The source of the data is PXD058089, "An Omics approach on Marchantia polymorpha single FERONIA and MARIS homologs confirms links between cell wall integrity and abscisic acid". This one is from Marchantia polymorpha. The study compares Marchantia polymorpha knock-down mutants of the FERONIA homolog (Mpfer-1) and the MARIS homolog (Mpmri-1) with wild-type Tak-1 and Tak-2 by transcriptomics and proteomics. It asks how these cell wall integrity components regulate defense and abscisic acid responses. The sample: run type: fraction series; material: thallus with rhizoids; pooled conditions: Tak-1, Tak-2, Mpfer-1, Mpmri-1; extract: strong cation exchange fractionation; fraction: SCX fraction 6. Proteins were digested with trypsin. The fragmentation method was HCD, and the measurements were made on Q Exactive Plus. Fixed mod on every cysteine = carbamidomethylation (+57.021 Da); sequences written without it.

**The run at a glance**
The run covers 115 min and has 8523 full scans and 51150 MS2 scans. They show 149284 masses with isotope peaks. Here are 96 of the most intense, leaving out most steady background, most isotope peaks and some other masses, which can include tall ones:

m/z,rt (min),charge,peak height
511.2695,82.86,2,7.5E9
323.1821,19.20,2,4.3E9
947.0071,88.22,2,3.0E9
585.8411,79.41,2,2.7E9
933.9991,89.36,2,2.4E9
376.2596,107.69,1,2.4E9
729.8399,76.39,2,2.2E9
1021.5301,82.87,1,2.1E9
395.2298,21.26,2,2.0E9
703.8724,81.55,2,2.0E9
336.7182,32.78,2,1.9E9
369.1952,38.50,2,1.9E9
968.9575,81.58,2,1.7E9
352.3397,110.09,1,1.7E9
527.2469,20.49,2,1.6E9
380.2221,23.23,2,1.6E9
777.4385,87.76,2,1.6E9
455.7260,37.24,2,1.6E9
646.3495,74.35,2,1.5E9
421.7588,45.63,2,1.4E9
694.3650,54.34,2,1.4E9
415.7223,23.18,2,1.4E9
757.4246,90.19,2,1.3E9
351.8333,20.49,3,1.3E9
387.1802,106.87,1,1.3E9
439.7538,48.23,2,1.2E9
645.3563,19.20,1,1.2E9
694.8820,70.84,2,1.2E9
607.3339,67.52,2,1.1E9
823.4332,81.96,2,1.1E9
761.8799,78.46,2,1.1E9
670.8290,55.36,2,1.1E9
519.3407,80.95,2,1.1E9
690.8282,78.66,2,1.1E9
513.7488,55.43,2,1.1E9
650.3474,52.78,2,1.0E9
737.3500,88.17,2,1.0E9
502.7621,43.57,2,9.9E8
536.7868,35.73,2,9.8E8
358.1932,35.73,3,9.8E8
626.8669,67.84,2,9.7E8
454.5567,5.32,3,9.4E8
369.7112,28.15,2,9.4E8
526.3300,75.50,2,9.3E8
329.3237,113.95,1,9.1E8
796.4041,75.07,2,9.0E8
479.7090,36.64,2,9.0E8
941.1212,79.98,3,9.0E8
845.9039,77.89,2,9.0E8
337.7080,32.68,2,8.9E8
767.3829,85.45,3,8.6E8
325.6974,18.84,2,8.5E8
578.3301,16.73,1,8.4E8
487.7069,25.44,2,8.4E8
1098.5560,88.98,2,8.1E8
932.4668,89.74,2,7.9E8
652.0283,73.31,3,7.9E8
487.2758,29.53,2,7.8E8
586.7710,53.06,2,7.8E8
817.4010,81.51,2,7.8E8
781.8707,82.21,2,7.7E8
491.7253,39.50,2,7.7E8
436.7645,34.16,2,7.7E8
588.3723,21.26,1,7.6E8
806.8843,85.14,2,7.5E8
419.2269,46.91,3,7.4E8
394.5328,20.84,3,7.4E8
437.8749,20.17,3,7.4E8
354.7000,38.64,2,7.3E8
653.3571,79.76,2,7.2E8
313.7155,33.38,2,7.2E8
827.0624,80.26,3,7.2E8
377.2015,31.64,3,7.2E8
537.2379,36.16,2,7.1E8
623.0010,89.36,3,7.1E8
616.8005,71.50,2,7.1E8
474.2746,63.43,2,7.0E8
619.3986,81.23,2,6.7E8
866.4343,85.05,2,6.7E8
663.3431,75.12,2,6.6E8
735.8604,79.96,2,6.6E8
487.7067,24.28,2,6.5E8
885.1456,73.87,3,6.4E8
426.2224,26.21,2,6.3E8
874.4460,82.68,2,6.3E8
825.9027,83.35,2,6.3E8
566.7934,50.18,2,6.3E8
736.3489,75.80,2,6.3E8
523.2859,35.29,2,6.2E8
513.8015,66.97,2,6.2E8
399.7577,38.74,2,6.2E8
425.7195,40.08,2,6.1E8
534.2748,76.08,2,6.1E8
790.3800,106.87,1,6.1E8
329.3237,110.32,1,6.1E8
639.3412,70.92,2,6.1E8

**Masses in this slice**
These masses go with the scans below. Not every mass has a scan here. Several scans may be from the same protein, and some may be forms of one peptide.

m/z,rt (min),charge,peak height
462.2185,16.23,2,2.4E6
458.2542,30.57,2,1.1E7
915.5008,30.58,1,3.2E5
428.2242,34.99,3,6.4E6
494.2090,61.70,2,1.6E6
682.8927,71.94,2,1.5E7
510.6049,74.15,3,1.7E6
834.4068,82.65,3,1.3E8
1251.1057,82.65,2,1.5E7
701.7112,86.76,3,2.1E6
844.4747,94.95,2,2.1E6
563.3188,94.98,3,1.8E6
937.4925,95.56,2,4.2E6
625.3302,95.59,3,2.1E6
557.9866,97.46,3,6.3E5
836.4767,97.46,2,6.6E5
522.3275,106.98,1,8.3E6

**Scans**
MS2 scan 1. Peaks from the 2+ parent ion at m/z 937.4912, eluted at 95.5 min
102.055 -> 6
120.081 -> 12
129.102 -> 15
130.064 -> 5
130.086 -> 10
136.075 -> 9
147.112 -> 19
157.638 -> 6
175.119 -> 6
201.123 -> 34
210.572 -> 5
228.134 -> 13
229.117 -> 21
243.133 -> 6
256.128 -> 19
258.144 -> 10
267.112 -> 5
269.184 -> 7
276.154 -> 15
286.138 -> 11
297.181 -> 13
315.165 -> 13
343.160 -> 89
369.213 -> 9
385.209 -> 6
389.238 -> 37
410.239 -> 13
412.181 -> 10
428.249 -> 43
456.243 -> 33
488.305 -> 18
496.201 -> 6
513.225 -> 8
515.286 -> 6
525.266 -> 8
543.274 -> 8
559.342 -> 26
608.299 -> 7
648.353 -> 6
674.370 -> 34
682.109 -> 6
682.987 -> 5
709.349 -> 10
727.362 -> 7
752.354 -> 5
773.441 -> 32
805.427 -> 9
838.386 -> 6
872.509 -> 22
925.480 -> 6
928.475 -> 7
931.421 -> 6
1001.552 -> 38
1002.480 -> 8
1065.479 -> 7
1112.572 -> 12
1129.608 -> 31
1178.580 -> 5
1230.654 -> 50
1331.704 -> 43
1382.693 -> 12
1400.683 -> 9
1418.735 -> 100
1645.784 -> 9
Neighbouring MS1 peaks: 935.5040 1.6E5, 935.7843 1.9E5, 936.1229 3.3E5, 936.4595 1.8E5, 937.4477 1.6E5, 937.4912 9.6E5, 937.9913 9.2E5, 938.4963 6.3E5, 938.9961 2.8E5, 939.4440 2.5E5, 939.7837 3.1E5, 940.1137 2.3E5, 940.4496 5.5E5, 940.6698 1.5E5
Ion assignments: 147.11 y1 +K, 276.15 y2 +E, 389.24 y3 +L, 488.31 y4 +V, 559.34 y5 +A, 674.37 y6 +D, 773.44 y7 +V, 872.51 y8 +V, 1001.55 y9 +E, 1129.61 y10 +Q, 1230.65 y11 +T, 1331.70 y12 +T, 1418.74 y13 +S, 229.12 b2 +DL, 286.14 b3 +G, 343.16 b4 +G, 456.24 b5 +L, 543.27 b6 +S, 1002.48 b10, 129.10 y1-H2O, 130.09 y1-NH3, 1112.57 y10-NH3, 525.27 b6-H2O, 727.36 b8-H2O, 201.12 a2, 258.14 a3, 315.17 a4, 428.25 a5, 928.48 p-H2O++, 228.13 internal LGG, 243.13 internal LE, 385.21 internal VVDA, 102.06 imm. E
Peptide call: DLGGLSTTQEVVDAVLEK, very high
Protein: Isopropylmalate dehydrogenase-like domain-containing protein (AXG93_1913s1520, A0A176WIK8)

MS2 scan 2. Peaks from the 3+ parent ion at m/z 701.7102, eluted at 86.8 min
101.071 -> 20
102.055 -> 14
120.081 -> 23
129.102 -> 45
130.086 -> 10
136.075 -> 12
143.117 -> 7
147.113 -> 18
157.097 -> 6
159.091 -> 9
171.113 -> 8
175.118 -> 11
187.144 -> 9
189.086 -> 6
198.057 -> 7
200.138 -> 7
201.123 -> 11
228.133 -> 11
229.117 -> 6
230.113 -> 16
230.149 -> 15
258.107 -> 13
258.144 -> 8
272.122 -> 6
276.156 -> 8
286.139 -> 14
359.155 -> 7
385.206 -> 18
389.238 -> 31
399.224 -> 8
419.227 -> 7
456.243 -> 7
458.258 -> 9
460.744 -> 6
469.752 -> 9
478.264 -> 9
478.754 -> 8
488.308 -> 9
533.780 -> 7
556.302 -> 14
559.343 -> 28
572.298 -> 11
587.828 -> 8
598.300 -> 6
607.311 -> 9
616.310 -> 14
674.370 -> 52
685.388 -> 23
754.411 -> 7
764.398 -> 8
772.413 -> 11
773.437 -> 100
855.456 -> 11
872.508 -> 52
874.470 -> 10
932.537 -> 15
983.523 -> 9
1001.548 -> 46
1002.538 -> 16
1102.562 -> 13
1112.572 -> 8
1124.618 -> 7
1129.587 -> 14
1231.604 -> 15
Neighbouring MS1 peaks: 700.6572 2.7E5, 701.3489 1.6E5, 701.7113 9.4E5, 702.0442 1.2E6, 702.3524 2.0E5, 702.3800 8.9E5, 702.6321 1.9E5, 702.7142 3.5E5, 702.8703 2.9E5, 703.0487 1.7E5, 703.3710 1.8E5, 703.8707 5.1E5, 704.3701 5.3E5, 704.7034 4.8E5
Against scan 1, the neutral mass is about 229.14 Da heavier. Shared peaks include scan 1's y2, y3, y4, y5, y6, y7, y8 and y9. Shifted by that mass: scan 1's b2 to 458.26 (b4 here), b4 to 572.30 (b6 here), b5 to 685.39 (b7 here), b6 to 772.41 (b8 here), b10 to 1231.60 (b12 here).
Ion assignments: 147.11 y1 +K, 276.16 y2 +E, 389.24 y3 +L, 488.31 y4 +V, 559.34 y5 +A, 674.37 y6 +D, 773.44 y7 +V, 872.51 y8 +V, 1001.55 y9 +E, 230.15 b2 +TK, 458.26 b4 +DL, 258.14 b5++ +G, 572.30 b6 +G, 685.39 b7 +L, 772.41 b8 +S, 1102.56 b11 +TTQ, 1231.60 b12 +E, 616.31 b12++, 129.10 y1-H2O, 130.09 y1-NH3, 1112.57 y10-NH3, 556.30 y10-H2O++, 754.41 b8-H2O, 855.46 b9-H2O, 478.75 b10-H2O++, 607.31 b12-H2O++, 143.12 internal LG-CO, 171.11 internal LG, 189.09 internal ST, 201.12 internal LS, 228.13 internal LGG, 229.12 internal DL, 230.11 internal TQ, 258.11 internal QE, 286.14 internal DLG, 359.16 internal TQE, 385.21 internal VVDA, 399.22 internal DAVL, 456.24 internal QEVV, 101.07 imm. Q, 102.06 imm. E
Peptide call: TKDLGGLSTTQEVVDAVLEK, very high
Protein: Isopropylmalate dehydrogenase-like domain-containing protein (AXG93_1913s1520, A0A176WIK8)

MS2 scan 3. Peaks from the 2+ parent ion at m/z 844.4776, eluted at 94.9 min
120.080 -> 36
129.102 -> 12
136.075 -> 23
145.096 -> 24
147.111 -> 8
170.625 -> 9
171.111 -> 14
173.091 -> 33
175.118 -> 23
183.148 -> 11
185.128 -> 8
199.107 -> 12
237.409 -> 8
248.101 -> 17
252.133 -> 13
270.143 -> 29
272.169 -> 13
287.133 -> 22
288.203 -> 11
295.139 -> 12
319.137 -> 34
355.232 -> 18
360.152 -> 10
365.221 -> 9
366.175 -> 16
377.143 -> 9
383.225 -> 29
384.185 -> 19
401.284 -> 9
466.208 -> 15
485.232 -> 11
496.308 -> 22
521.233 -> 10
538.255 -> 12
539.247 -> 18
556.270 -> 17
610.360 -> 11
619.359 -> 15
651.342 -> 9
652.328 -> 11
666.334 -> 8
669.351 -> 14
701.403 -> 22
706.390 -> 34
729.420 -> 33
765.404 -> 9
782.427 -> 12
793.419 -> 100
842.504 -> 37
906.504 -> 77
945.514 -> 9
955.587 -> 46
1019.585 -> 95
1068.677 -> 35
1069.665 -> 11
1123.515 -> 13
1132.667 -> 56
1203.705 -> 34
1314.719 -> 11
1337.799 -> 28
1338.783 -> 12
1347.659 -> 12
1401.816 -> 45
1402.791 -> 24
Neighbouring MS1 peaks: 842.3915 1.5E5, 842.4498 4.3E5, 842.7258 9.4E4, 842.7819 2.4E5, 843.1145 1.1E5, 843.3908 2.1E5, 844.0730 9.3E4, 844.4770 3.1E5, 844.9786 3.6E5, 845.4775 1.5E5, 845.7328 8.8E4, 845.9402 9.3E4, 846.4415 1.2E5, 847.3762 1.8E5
Ion assignments: 175.12 y1 +R, 288.20 y2 +L, 401.28 y3 +L, 619.36 y5 +AM[Oxidation], 706.39 y6 +S, 793.42 y7 +S, 906.50 y8 +L, 1019.59 y9 +L, 1132.67 y10 +I, 1203.71 y11 +A, 1401.82 y13 +PT, 701.40 y13++, 173.09 b2 +TA, 287.13 b3 +N, 384.19 b4 +P, 485.23 b5 +T, 556.27 b6 +A, 669.35 b7 +I, 729.42 y7-CH4SO, 842.50 y8-CH4SO, 955.59 y9-CH4SO, 1068.68 y10-CH4SO, 1337.80 y13-CH4SO, 366.18 b4-H2O, 538.26 b6-H2O, 539.25 b6-NH3, 651.34 b7-H2O, 652.33 b7-NH3, 765.40 b8-NH3, 145.10 a2, 171.11 internal PT-CO, 185.13 internal AI, 199.11 internal PT, 252.13 internal PTA-H2O, 270.14 internal PTA, 383.23 internal PTAI, 496.31 internal PTAIL
Peptide call: TANPTAILLSSAM[Oxidation]LLR, very high
Protein: Isopropylmalate dehydrogenase-like domain-containing protein (AXG93_1913s1520, A0A176WIK8)

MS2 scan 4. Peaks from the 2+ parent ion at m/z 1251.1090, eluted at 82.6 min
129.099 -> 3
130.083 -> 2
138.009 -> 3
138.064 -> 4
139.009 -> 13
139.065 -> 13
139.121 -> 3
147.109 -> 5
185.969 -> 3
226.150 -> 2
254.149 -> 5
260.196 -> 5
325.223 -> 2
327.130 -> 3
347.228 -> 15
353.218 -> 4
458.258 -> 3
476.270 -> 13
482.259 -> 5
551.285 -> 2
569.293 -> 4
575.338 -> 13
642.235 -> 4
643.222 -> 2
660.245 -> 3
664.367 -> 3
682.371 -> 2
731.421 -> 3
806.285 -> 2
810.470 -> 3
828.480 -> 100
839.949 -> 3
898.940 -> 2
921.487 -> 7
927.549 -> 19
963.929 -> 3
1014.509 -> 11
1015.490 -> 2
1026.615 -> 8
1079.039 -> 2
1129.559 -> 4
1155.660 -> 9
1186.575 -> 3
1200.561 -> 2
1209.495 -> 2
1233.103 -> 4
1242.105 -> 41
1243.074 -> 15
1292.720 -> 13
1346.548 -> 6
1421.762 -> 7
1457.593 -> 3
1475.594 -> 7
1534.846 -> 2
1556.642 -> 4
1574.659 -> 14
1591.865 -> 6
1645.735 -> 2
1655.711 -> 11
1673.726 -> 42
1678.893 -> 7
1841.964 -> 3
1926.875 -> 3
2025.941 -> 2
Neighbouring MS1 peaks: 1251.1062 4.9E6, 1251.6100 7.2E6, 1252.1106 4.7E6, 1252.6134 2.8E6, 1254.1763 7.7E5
Ion assignments: 260.20 y2 +LK, 347.23 y3 +S, 476.27 y4 +E, 575.34 y5 +V, 731.42 y7 +GV, 828.48 y8 +P, 927.55 y9 +V, 1026.62 y10 +V, 1155.66 y11 +E, 1292.72 y12 +H, 1421.76 y13 +E, 1534.85 y14 +L, 1591.87 y15 +G, 1678.89 y16 +S, 839.95 y16++, 1841.96 y17 +Y, 921.49 y17++, 1014.51 y19++ +GE, 1079.04 y20++ +E, 1129.56 y21++ +T, 1186.58 y22++ +N, 660.25 b6, 1209.50 b11, 1346.55 b12 +H, 1475.59 b13 +E, 1574.66 b14 +V, 1673.73 b15 +V, 1926.88 b18 +PGV, 963.93 b18++, 2025.94 b19 +V, 458.26 y4-H2O, 810.47 y8-H2O, 327.13 b3-H2O, 642.24 b6-H2O, 643.22 b6-NH3, 806.29 b7-NH3, 1457.59 b13-H2O, 1556.64 b14-H2O, 1655.71 b15-H2O, 1645.74 a15, 1242.11 p-H2O++, 254.15 internal VPG, 353.22 internal VVPG, 482.26 internal PGVVE, 569.29 internal PGVVES
Peptide call: ENTEGEYSGLEHEVVPGVVESLK, very high
Protein: Isopropylmalate dehydrogenase-like domain-containing protein (AXG93_1913s1520, A0A176WIK8)

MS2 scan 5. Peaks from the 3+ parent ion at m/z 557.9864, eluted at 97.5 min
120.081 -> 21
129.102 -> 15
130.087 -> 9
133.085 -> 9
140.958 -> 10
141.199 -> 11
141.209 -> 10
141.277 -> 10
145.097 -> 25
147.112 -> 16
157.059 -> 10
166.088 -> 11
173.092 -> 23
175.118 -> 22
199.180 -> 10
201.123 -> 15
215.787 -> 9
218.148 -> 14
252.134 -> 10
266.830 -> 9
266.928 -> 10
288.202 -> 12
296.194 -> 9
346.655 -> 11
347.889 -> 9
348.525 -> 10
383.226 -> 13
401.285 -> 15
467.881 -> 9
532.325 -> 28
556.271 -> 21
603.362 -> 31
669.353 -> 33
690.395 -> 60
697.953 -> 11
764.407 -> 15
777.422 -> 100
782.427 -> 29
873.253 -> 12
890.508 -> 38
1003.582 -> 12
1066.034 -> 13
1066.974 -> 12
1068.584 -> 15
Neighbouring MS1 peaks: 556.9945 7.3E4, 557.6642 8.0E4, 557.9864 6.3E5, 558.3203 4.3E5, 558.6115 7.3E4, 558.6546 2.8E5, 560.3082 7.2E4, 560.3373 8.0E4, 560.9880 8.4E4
Against scan 3, this peptide measures about 16.00 Da lighter. Recurring here: scan 3's b2, b6, b7, y1, y2 and y3. Moved by the same mass: scan 3's y5 to 603.36, y6 to 690.40, y7 to 777.42, y8 to 890.51.
Ion assignments: 175.12 y1 +R, 288.20 y2 +L, 401.29 y3 +L, 532.33 y4 +M, 603.36 y5 +A, 690.40 y6 +S, 777.42 y7 +S, 890.51 y8 +L, 173.09 b2 +TA, 556.27 b6, 669.35 b7 +I, 145.10 a2, 201.12 internal LS, 383.23 internal PTAI
Peptide call: TANPTAILLSSAMLLR, very high
Protein: Isopropylmalate dehydrogenase-like domain-containing protein (AXG93_1913s1520, A0A176WIK8)

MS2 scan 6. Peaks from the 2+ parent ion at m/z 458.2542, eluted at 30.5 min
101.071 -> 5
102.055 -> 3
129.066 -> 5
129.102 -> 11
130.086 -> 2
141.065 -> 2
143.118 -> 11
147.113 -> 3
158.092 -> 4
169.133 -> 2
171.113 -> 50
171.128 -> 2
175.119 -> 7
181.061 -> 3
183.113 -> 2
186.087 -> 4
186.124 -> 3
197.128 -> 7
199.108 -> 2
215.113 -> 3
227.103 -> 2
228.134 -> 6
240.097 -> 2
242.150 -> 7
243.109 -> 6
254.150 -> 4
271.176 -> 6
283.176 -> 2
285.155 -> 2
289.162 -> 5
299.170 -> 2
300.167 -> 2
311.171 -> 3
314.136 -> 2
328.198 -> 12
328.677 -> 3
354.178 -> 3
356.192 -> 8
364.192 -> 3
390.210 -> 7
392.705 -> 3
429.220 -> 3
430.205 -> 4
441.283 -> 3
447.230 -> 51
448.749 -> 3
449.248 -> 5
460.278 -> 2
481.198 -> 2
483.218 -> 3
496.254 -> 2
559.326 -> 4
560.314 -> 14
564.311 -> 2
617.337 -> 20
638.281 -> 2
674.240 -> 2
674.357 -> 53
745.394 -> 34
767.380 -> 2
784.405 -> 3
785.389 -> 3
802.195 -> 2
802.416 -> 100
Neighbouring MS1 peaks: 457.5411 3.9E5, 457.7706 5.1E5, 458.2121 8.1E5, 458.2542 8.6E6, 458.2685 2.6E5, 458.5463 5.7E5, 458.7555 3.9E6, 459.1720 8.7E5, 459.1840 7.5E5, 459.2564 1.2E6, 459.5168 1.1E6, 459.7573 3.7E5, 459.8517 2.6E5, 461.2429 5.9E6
Ion assignments: 175.12 y1 +R, 289.16 y3 +GG, 390.21 y4 +T, 447.23 y5 +G, 560.31 y6 +L, 617.34 y7 +G, 674.36 y8 +G, 745.39 y9 +A, 802.42 y10 +G, 171.11 b2 +IG, 242.15 b3 +A, 299.17 b4 +G, 356.19 b5 +G, 158.09 y1-NH3, 215.11 y2-NH3, 429.22 y5-H2O, 430.21 y5-NH3, 300.17 y7-H2O++, 328.68 y8-H2O++, 364.19 y9-H2O++, 784.41 y10-H2O, 785.39 y10-NH3, 392.71 y10-H2O++, 143.12 a2, 271.18 a4, 328.20 a5, 449.25 p-H2O++, 101.07 internal GA-CO, 129.07 internal GA, 186.09 internal GAG, 228.13 internal GGL, 243.11 internal GAGG, 285.16 internal GGLG
Peptide call: IGAGGLGTGGR, very high
Protein: Uncharacterized protein (Mp_5g16020, A0AAF6BIU7)

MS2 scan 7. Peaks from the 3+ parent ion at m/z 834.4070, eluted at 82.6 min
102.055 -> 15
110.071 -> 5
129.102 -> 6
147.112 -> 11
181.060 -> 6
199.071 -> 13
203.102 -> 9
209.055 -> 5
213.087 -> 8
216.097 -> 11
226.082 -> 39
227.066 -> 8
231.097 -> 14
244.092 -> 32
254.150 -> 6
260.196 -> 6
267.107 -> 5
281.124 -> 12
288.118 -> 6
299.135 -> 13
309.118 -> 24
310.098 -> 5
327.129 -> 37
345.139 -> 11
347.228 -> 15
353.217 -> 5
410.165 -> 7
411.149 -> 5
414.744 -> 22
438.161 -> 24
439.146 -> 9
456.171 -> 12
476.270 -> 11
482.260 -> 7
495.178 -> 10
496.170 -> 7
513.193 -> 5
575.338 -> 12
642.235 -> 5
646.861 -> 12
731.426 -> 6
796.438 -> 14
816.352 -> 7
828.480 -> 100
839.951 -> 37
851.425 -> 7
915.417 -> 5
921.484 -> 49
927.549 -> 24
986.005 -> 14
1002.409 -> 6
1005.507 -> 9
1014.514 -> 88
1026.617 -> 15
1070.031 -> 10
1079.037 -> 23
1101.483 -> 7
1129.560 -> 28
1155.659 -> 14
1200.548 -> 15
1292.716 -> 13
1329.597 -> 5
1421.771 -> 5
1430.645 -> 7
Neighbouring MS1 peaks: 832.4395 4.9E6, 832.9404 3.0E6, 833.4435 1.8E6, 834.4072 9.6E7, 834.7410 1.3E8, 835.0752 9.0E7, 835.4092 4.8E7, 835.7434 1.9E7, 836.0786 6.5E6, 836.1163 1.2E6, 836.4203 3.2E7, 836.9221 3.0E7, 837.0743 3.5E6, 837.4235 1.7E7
Same neutral mass as scan 4, at another charge and at about the same time. Shared peaks include scan 4's y11, y12, y13, y16++, y17++, y19++, y20++ and y21++.
Ion assignments: 147.11 y1 +K, 260.20 y2 +L, 347.23 y3 +S, 476.27 y4 +E, 575.34 y5 +V, 731.43 y7 +GV, 828.48 y8 +P, 414.74 y8++, 927.55 y9 +V, 1026.62 y10 +V, 1155.66 y11 +E, 1292.72 y12 +H, 646.86 y12++, 1421.77 y13 +E, 796.44 y15++ +GL, 839.95 y16++ +S, 921.48 y17++ +Y, 986.01 y18++ +E, 1014.51 y19++ +G, 1079.04 y20++ +E, 1129.56 y21++ +T, 244.09 b2 +EN, 345.14 b3 +T, 129.10 y1-H2O, 1005.51 y19-H2O++, 1070.03 y20-H2O++, 226.08 b2-H2O, 227.07 b2-NH3, 327.13 b3-H2O, 456.17 b4-H2O, 513.19 b5-H2O, 642.24 b6-H2O, 102.06 a1, 216.10 a2, 203.10 internal TE-CO, 213.09 internal TE-H2O, 231.10 internal TE, 254.15 internal VPG, 267.11 internal EH, 288.12 internal TEG, 353.22 internal VVPG, 482.26 internal PGVVE, 110.07 imm. H
Peptide call: ENTEGEYSGLEHEVVPGVVESLK, very high
Protein: Isopropylmalate dehydrogenase-like domain-containing protein (AXG93_1913s1520, A0A176WIK8)

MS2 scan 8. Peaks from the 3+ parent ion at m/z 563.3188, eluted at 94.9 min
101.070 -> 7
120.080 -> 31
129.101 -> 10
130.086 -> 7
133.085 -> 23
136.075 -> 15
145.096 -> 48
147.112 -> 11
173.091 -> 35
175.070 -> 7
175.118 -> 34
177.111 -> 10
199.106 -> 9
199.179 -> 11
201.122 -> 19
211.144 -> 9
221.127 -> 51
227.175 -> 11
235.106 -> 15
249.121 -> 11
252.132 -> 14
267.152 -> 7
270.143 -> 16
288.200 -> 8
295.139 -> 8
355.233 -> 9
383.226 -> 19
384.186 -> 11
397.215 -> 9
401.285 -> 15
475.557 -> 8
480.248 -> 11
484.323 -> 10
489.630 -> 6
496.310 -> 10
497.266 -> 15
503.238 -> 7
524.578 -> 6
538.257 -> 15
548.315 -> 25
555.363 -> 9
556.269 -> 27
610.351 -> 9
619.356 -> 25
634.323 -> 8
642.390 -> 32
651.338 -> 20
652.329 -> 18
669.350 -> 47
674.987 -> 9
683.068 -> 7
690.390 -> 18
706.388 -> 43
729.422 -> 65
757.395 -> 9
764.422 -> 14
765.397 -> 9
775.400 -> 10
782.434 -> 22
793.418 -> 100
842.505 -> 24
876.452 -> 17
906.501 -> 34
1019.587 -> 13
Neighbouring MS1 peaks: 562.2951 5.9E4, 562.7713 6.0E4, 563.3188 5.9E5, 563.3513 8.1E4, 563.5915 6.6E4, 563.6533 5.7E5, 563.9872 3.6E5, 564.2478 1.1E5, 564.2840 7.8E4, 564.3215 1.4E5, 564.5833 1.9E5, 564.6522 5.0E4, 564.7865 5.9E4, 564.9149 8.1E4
Same neutral mass as scan 3, in a different charge state and at about the same time. Shared peaks include scan 3's y1, y2, y3, y5, y6, y7, y8 and y9.
Ion assignments: 175.12 y1 +R, 288.20 y2 +L, 401.29 y3 +L, 548.32 y4 +M[Oxidation], 619.36 y5 +A, 706.39 y6 +S, 793.42 y7 +S, 397.22 y7++, 906.50 y8 +L, 1019.59 y9 +L, 173.09 b2 +TA, 384.19 b4 +NP, 556.27 b6 +TA, 669.35 b7 +I, 782.43 b8 +L, 484.32 y4-CH4SO, 642.39 y6-CH4SO, 729.42 y7-CH4SO, 775.40 y7-H2O, 842.51 y8-CH4SO, 538.26 b6-H2O, 651.34 b7-H2O, 652.33 b7-NH3, 764.42 b8-H2O, 145.10 a2, 175.07 internal SS, 199.11 internal PT, 199.18 internal IL-CO, 201.12 internal LS, 227.18 internal IL, 252.13 internal PTA-H2O, 270.14 internal PTA, 383.23 internal PTAI, 496.31 internal PTAIL
Peptide call: TANPTAILLSSAM[Oxidation]LLR, very high
Protein: Isopropylmalate dehydrogenase-like domain-containing protein (AXG93_1913s1520, A0A176WIK8)

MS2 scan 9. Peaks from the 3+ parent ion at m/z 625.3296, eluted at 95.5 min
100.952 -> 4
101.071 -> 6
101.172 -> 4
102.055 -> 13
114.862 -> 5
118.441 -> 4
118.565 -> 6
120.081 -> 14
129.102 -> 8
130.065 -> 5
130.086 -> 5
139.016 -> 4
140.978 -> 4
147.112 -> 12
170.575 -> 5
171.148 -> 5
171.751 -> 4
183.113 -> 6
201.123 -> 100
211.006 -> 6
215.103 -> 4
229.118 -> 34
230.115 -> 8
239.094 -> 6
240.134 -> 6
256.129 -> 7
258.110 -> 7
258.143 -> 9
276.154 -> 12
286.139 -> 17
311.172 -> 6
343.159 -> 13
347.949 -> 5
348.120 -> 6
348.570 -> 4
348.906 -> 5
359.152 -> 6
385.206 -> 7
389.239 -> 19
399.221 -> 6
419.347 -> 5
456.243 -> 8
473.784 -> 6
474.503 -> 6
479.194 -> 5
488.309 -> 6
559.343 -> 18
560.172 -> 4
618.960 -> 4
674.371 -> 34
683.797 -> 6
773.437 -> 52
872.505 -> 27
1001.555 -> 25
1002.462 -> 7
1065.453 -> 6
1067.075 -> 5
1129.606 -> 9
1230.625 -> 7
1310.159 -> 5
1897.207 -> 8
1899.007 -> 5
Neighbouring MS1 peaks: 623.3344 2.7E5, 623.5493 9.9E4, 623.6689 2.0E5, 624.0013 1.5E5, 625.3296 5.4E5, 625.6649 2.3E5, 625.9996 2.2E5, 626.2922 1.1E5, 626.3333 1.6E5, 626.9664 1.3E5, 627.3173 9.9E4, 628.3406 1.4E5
Same neutral mass as scan 1, in a different charge state and at about the same time. Recurring here: scan 1's y3, y4, y5, y6, y7, y8, y9 and y10.
Ion assignments: 147.11 y1 +K, 276.15 y2 +E, 389.24 y3 +L, 488.31 y4 +V, 559.34 y5 +A, 674.37 y6 +D, 773.44 y7 +V, 872.51 y8 +V, 1001.56 y9 +E, 1129.61 y10 +Q, 229.12 b2 +DL, 286.14 b3 +G, 343.16 b4 +G, 456.24 b5 +L, 1002.46 b10, 129.10 y1-H2O, 130.09 y1-NH3, 201.12 a2, 258.14 a3, 215.10 internal VD, 230.12 internal TQ, 258.11 internal QE, 359.15 internal TQE, 385.21 internal VVDA, 399.22 internal DAVL, 101.07 imm. Q, 102.06 imm. E
Peptide call: DLGGLSTTQEVVDAVLEK, very high
Protein: Isopropylmalate dehydrogenase-like domain-containing protein (AXG93_1913s1520, A0A176WIK8)

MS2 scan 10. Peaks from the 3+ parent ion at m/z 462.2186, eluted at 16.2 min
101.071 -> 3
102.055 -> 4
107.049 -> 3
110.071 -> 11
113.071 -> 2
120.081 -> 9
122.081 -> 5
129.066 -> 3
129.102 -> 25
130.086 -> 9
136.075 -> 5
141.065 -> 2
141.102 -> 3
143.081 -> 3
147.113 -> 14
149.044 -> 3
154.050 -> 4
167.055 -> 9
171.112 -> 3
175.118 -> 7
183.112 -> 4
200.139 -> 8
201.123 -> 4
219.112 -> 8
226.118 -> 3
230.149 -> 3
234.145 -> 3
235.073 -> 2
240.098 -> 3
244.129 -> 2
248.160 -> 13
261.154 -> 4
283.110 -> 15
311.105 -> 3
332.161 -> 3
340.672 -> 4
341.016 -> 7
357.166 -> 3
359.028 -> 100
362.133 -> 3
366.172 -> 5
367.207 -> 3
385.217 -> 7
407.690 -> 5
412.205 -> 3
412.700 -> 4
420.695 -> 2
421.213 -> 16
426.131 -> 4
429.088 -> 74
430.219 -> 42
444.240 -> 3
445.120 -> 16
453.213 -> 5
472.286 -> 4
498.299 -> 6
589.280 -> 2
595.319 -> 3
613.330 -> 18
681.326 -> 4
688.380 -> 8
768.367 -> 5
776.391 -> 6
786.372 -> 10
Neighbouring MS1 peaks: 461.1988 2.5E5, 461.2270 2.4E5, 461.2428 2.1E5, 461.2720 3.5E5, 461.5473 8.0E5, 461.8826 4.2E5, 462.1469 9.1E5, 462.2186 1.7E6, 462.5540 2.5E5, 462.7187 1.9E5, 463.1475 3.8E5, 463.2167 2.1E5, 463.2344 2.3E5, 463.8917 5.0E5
Ion assignments: nothing assigned
Peptide call: unknown

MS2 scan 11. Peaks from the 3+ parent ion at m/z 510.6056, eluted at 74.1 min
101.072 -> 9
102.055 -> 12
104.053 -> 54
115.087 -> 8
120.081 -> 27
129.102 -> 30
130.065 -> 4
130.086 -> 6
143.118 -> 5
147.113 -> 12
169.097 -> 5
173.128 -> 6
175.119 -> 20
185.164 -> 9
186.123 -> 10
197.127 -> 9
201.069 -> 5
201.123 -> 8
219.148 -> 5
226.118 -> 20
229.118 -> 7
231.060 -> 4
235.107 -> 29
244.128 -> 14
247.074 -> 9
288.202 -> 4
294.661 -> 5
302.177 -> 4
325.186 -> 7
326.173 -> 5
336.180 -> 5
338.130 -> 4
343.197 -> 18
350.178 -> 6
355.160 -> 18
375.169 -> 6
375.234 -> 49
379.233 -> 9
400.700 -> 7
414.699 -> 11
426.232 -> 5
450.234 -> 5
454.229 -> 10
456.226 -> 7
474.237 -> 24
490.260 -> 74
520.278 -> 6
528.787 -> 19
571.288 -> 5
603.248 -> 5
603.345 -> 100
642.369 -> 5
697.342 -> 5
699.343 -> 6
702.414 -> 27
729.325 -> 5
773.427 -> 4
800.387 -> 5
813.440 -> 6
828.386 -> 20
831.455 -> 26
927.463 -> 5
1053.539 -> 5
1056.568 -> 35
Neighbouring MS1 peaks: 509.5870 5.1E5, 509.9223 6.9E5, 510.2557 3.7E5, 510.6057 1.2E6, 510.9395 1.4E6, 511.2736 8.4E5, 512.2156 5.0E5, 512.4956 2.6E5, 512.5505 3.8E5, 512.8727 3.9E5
Ion assignments: 175.12 y1 +R, 288.20 y2 +I, 375.23 y3 +S, 490.26 y4 +D, 603.35 y5 +I, 302.18 y5++, 702.41 y6 +V, 831.46 y7 +E, 1056.57 y9 +PQ, 528.79 y9++, 642.37 y11++ +KV, 247.07 b2 +MD, 375.17 b3 +K, 474.24 b4 +V, 571.29 b5 +P, 699.34 b6 +Q, 350.18 b6++, 828.39 b7 +E, 414.70 b7++, 927.46 b8 +V, 343.20 y6-NH3++, 813.44 y7-H2O, 520.28 y9-NH3++, 456.23 b4-H2O, 173.13 internal SI-CO, 197.13 internal VP, 201.12 internal SI, 226.12 internal PQ, 229.12 internal EV, 244.13 internal DK, 325.19 internal VPQ, 355.16 internal PQE, 454.23 internal VPQE, 101.07 imm. Q, 102.06 imm. E, 104.05 imm. M
Peptide call: MDKVPQEVIDSIR, very high
Protein: Isopropylmalate dehydrogenase-like domain-containing protein (AXG93_1913s1520, A0A176WIK8)

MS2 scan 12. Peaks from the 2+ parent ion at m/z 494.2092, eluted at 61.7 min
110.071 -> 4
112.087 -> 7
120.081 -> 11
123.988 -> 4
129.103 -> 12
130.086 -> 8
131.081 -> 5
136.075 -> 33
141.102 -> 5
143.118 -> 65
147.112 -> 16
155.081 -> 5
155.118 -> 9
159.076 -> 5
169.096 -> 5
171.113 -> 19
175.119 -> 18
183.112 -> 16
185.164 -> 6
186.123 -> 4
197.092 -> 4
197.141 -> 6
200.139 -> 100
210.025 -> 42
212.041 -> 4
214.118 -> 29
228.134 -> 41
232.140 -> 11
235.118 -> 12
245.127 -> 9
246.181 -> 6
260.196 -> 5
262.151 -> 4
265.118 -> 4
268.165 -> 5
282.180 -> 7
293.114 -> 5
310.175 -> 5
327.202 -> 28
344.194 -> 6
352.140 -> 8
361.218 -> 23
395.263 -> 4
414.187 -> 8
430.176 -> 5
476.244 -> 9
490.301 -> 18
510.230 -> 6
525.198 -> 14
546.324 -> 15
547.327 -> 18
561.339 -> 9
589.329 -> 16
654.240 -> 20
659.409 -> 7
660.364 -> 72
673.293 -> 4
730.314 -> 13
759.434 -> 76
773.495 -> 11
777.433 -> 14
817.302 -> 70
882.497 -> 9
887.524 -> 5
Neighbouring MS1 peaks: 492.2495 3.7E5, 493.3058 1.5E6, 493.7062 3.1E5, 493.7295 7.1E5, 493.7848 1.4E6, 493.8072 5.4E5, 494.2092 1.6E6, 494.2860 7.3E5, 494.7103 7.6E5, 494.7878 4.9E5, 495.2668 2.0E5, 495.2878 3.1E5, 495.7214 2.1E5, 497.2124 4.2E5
Ion assignments: nothing assigned
Peptide call: not identified

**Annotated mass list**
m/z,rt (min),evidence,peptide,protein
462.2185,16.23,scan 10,no label,-
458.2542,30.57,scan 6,IGAGGLGTGGR,Uncharacterized protein (A0AAF6BIU7)
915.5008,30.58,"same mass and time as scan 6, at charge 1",IGAGGLGTGGR,Uncharacterized protein (A0AAF6BIU7)
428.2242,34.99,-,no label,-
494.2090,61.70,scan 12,no label,-
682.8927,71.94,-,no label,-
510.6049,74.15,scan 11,MDKVPQEVIDSIR,Isopropylmalate dehydrogenase-like domain-containing protein (A0A176WIK8)
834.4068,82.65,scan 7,ENTEGEYSGLEHEVVPGVVESLK,Isopropylmalate dehydrogenase-like domain-containing protein (A0A176WIK8)
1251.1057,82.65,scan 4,ENTEGEYSGLEHEVVPGVVESLK,Isopropylmalate dehydrogenase-like domain-containing protein (A0A176WIK8)
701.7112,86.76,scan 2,TKDLGGLSTTQEVVDAVLEK,Isopropylmalate dehydrogenase-like domain-containing protein (A0A176WIK8)
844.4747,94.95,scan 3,TANPTAILLSSAM[Oxidation]LLR,Isopropylmalate dehydrogenase-like domain-containing protein (A0A176WIK8)
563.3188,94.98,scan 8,TANPTAILLSSAM[Oxidation]LLR,Isopropylmalate dehydrogenase-like domain-containing protein (A0A176WIK8)
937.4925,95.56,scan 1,DLGGLSTTQEVVDAVLEK,Isopropylmalate dehydrogenase-like domain-containing protein (A0A176WIK8)
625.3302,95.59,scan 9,DLGGLSTTQEVVDAVLEK,Isopropylmalate dehydrogenase-like domain-containing protein (A0A176WIK8)
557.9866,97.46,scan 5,TANPTAILLSSAMLLR,Isopropylmalate dehydrogenase-like domain-containing protein (A0A176WIK8)
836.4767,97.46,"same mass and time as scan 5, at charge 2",TANPTAILLSSAMLLR,Isopropylmalate dehydrogenase-like domain-containing protein (A0A176WIK8)
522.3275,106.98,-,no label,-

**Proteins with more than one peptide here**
- Scans 1, 2, 3, 4, 5, 7, 8, 9 and 11: 5 peptides of Isopropylmalate dehydrogenase-like domain-containing protein (AXG93_1913s1520, A0A176WIK8). These scans cover residues 100-112, 170-192, 327-342 and 368-387 of its 390 residues.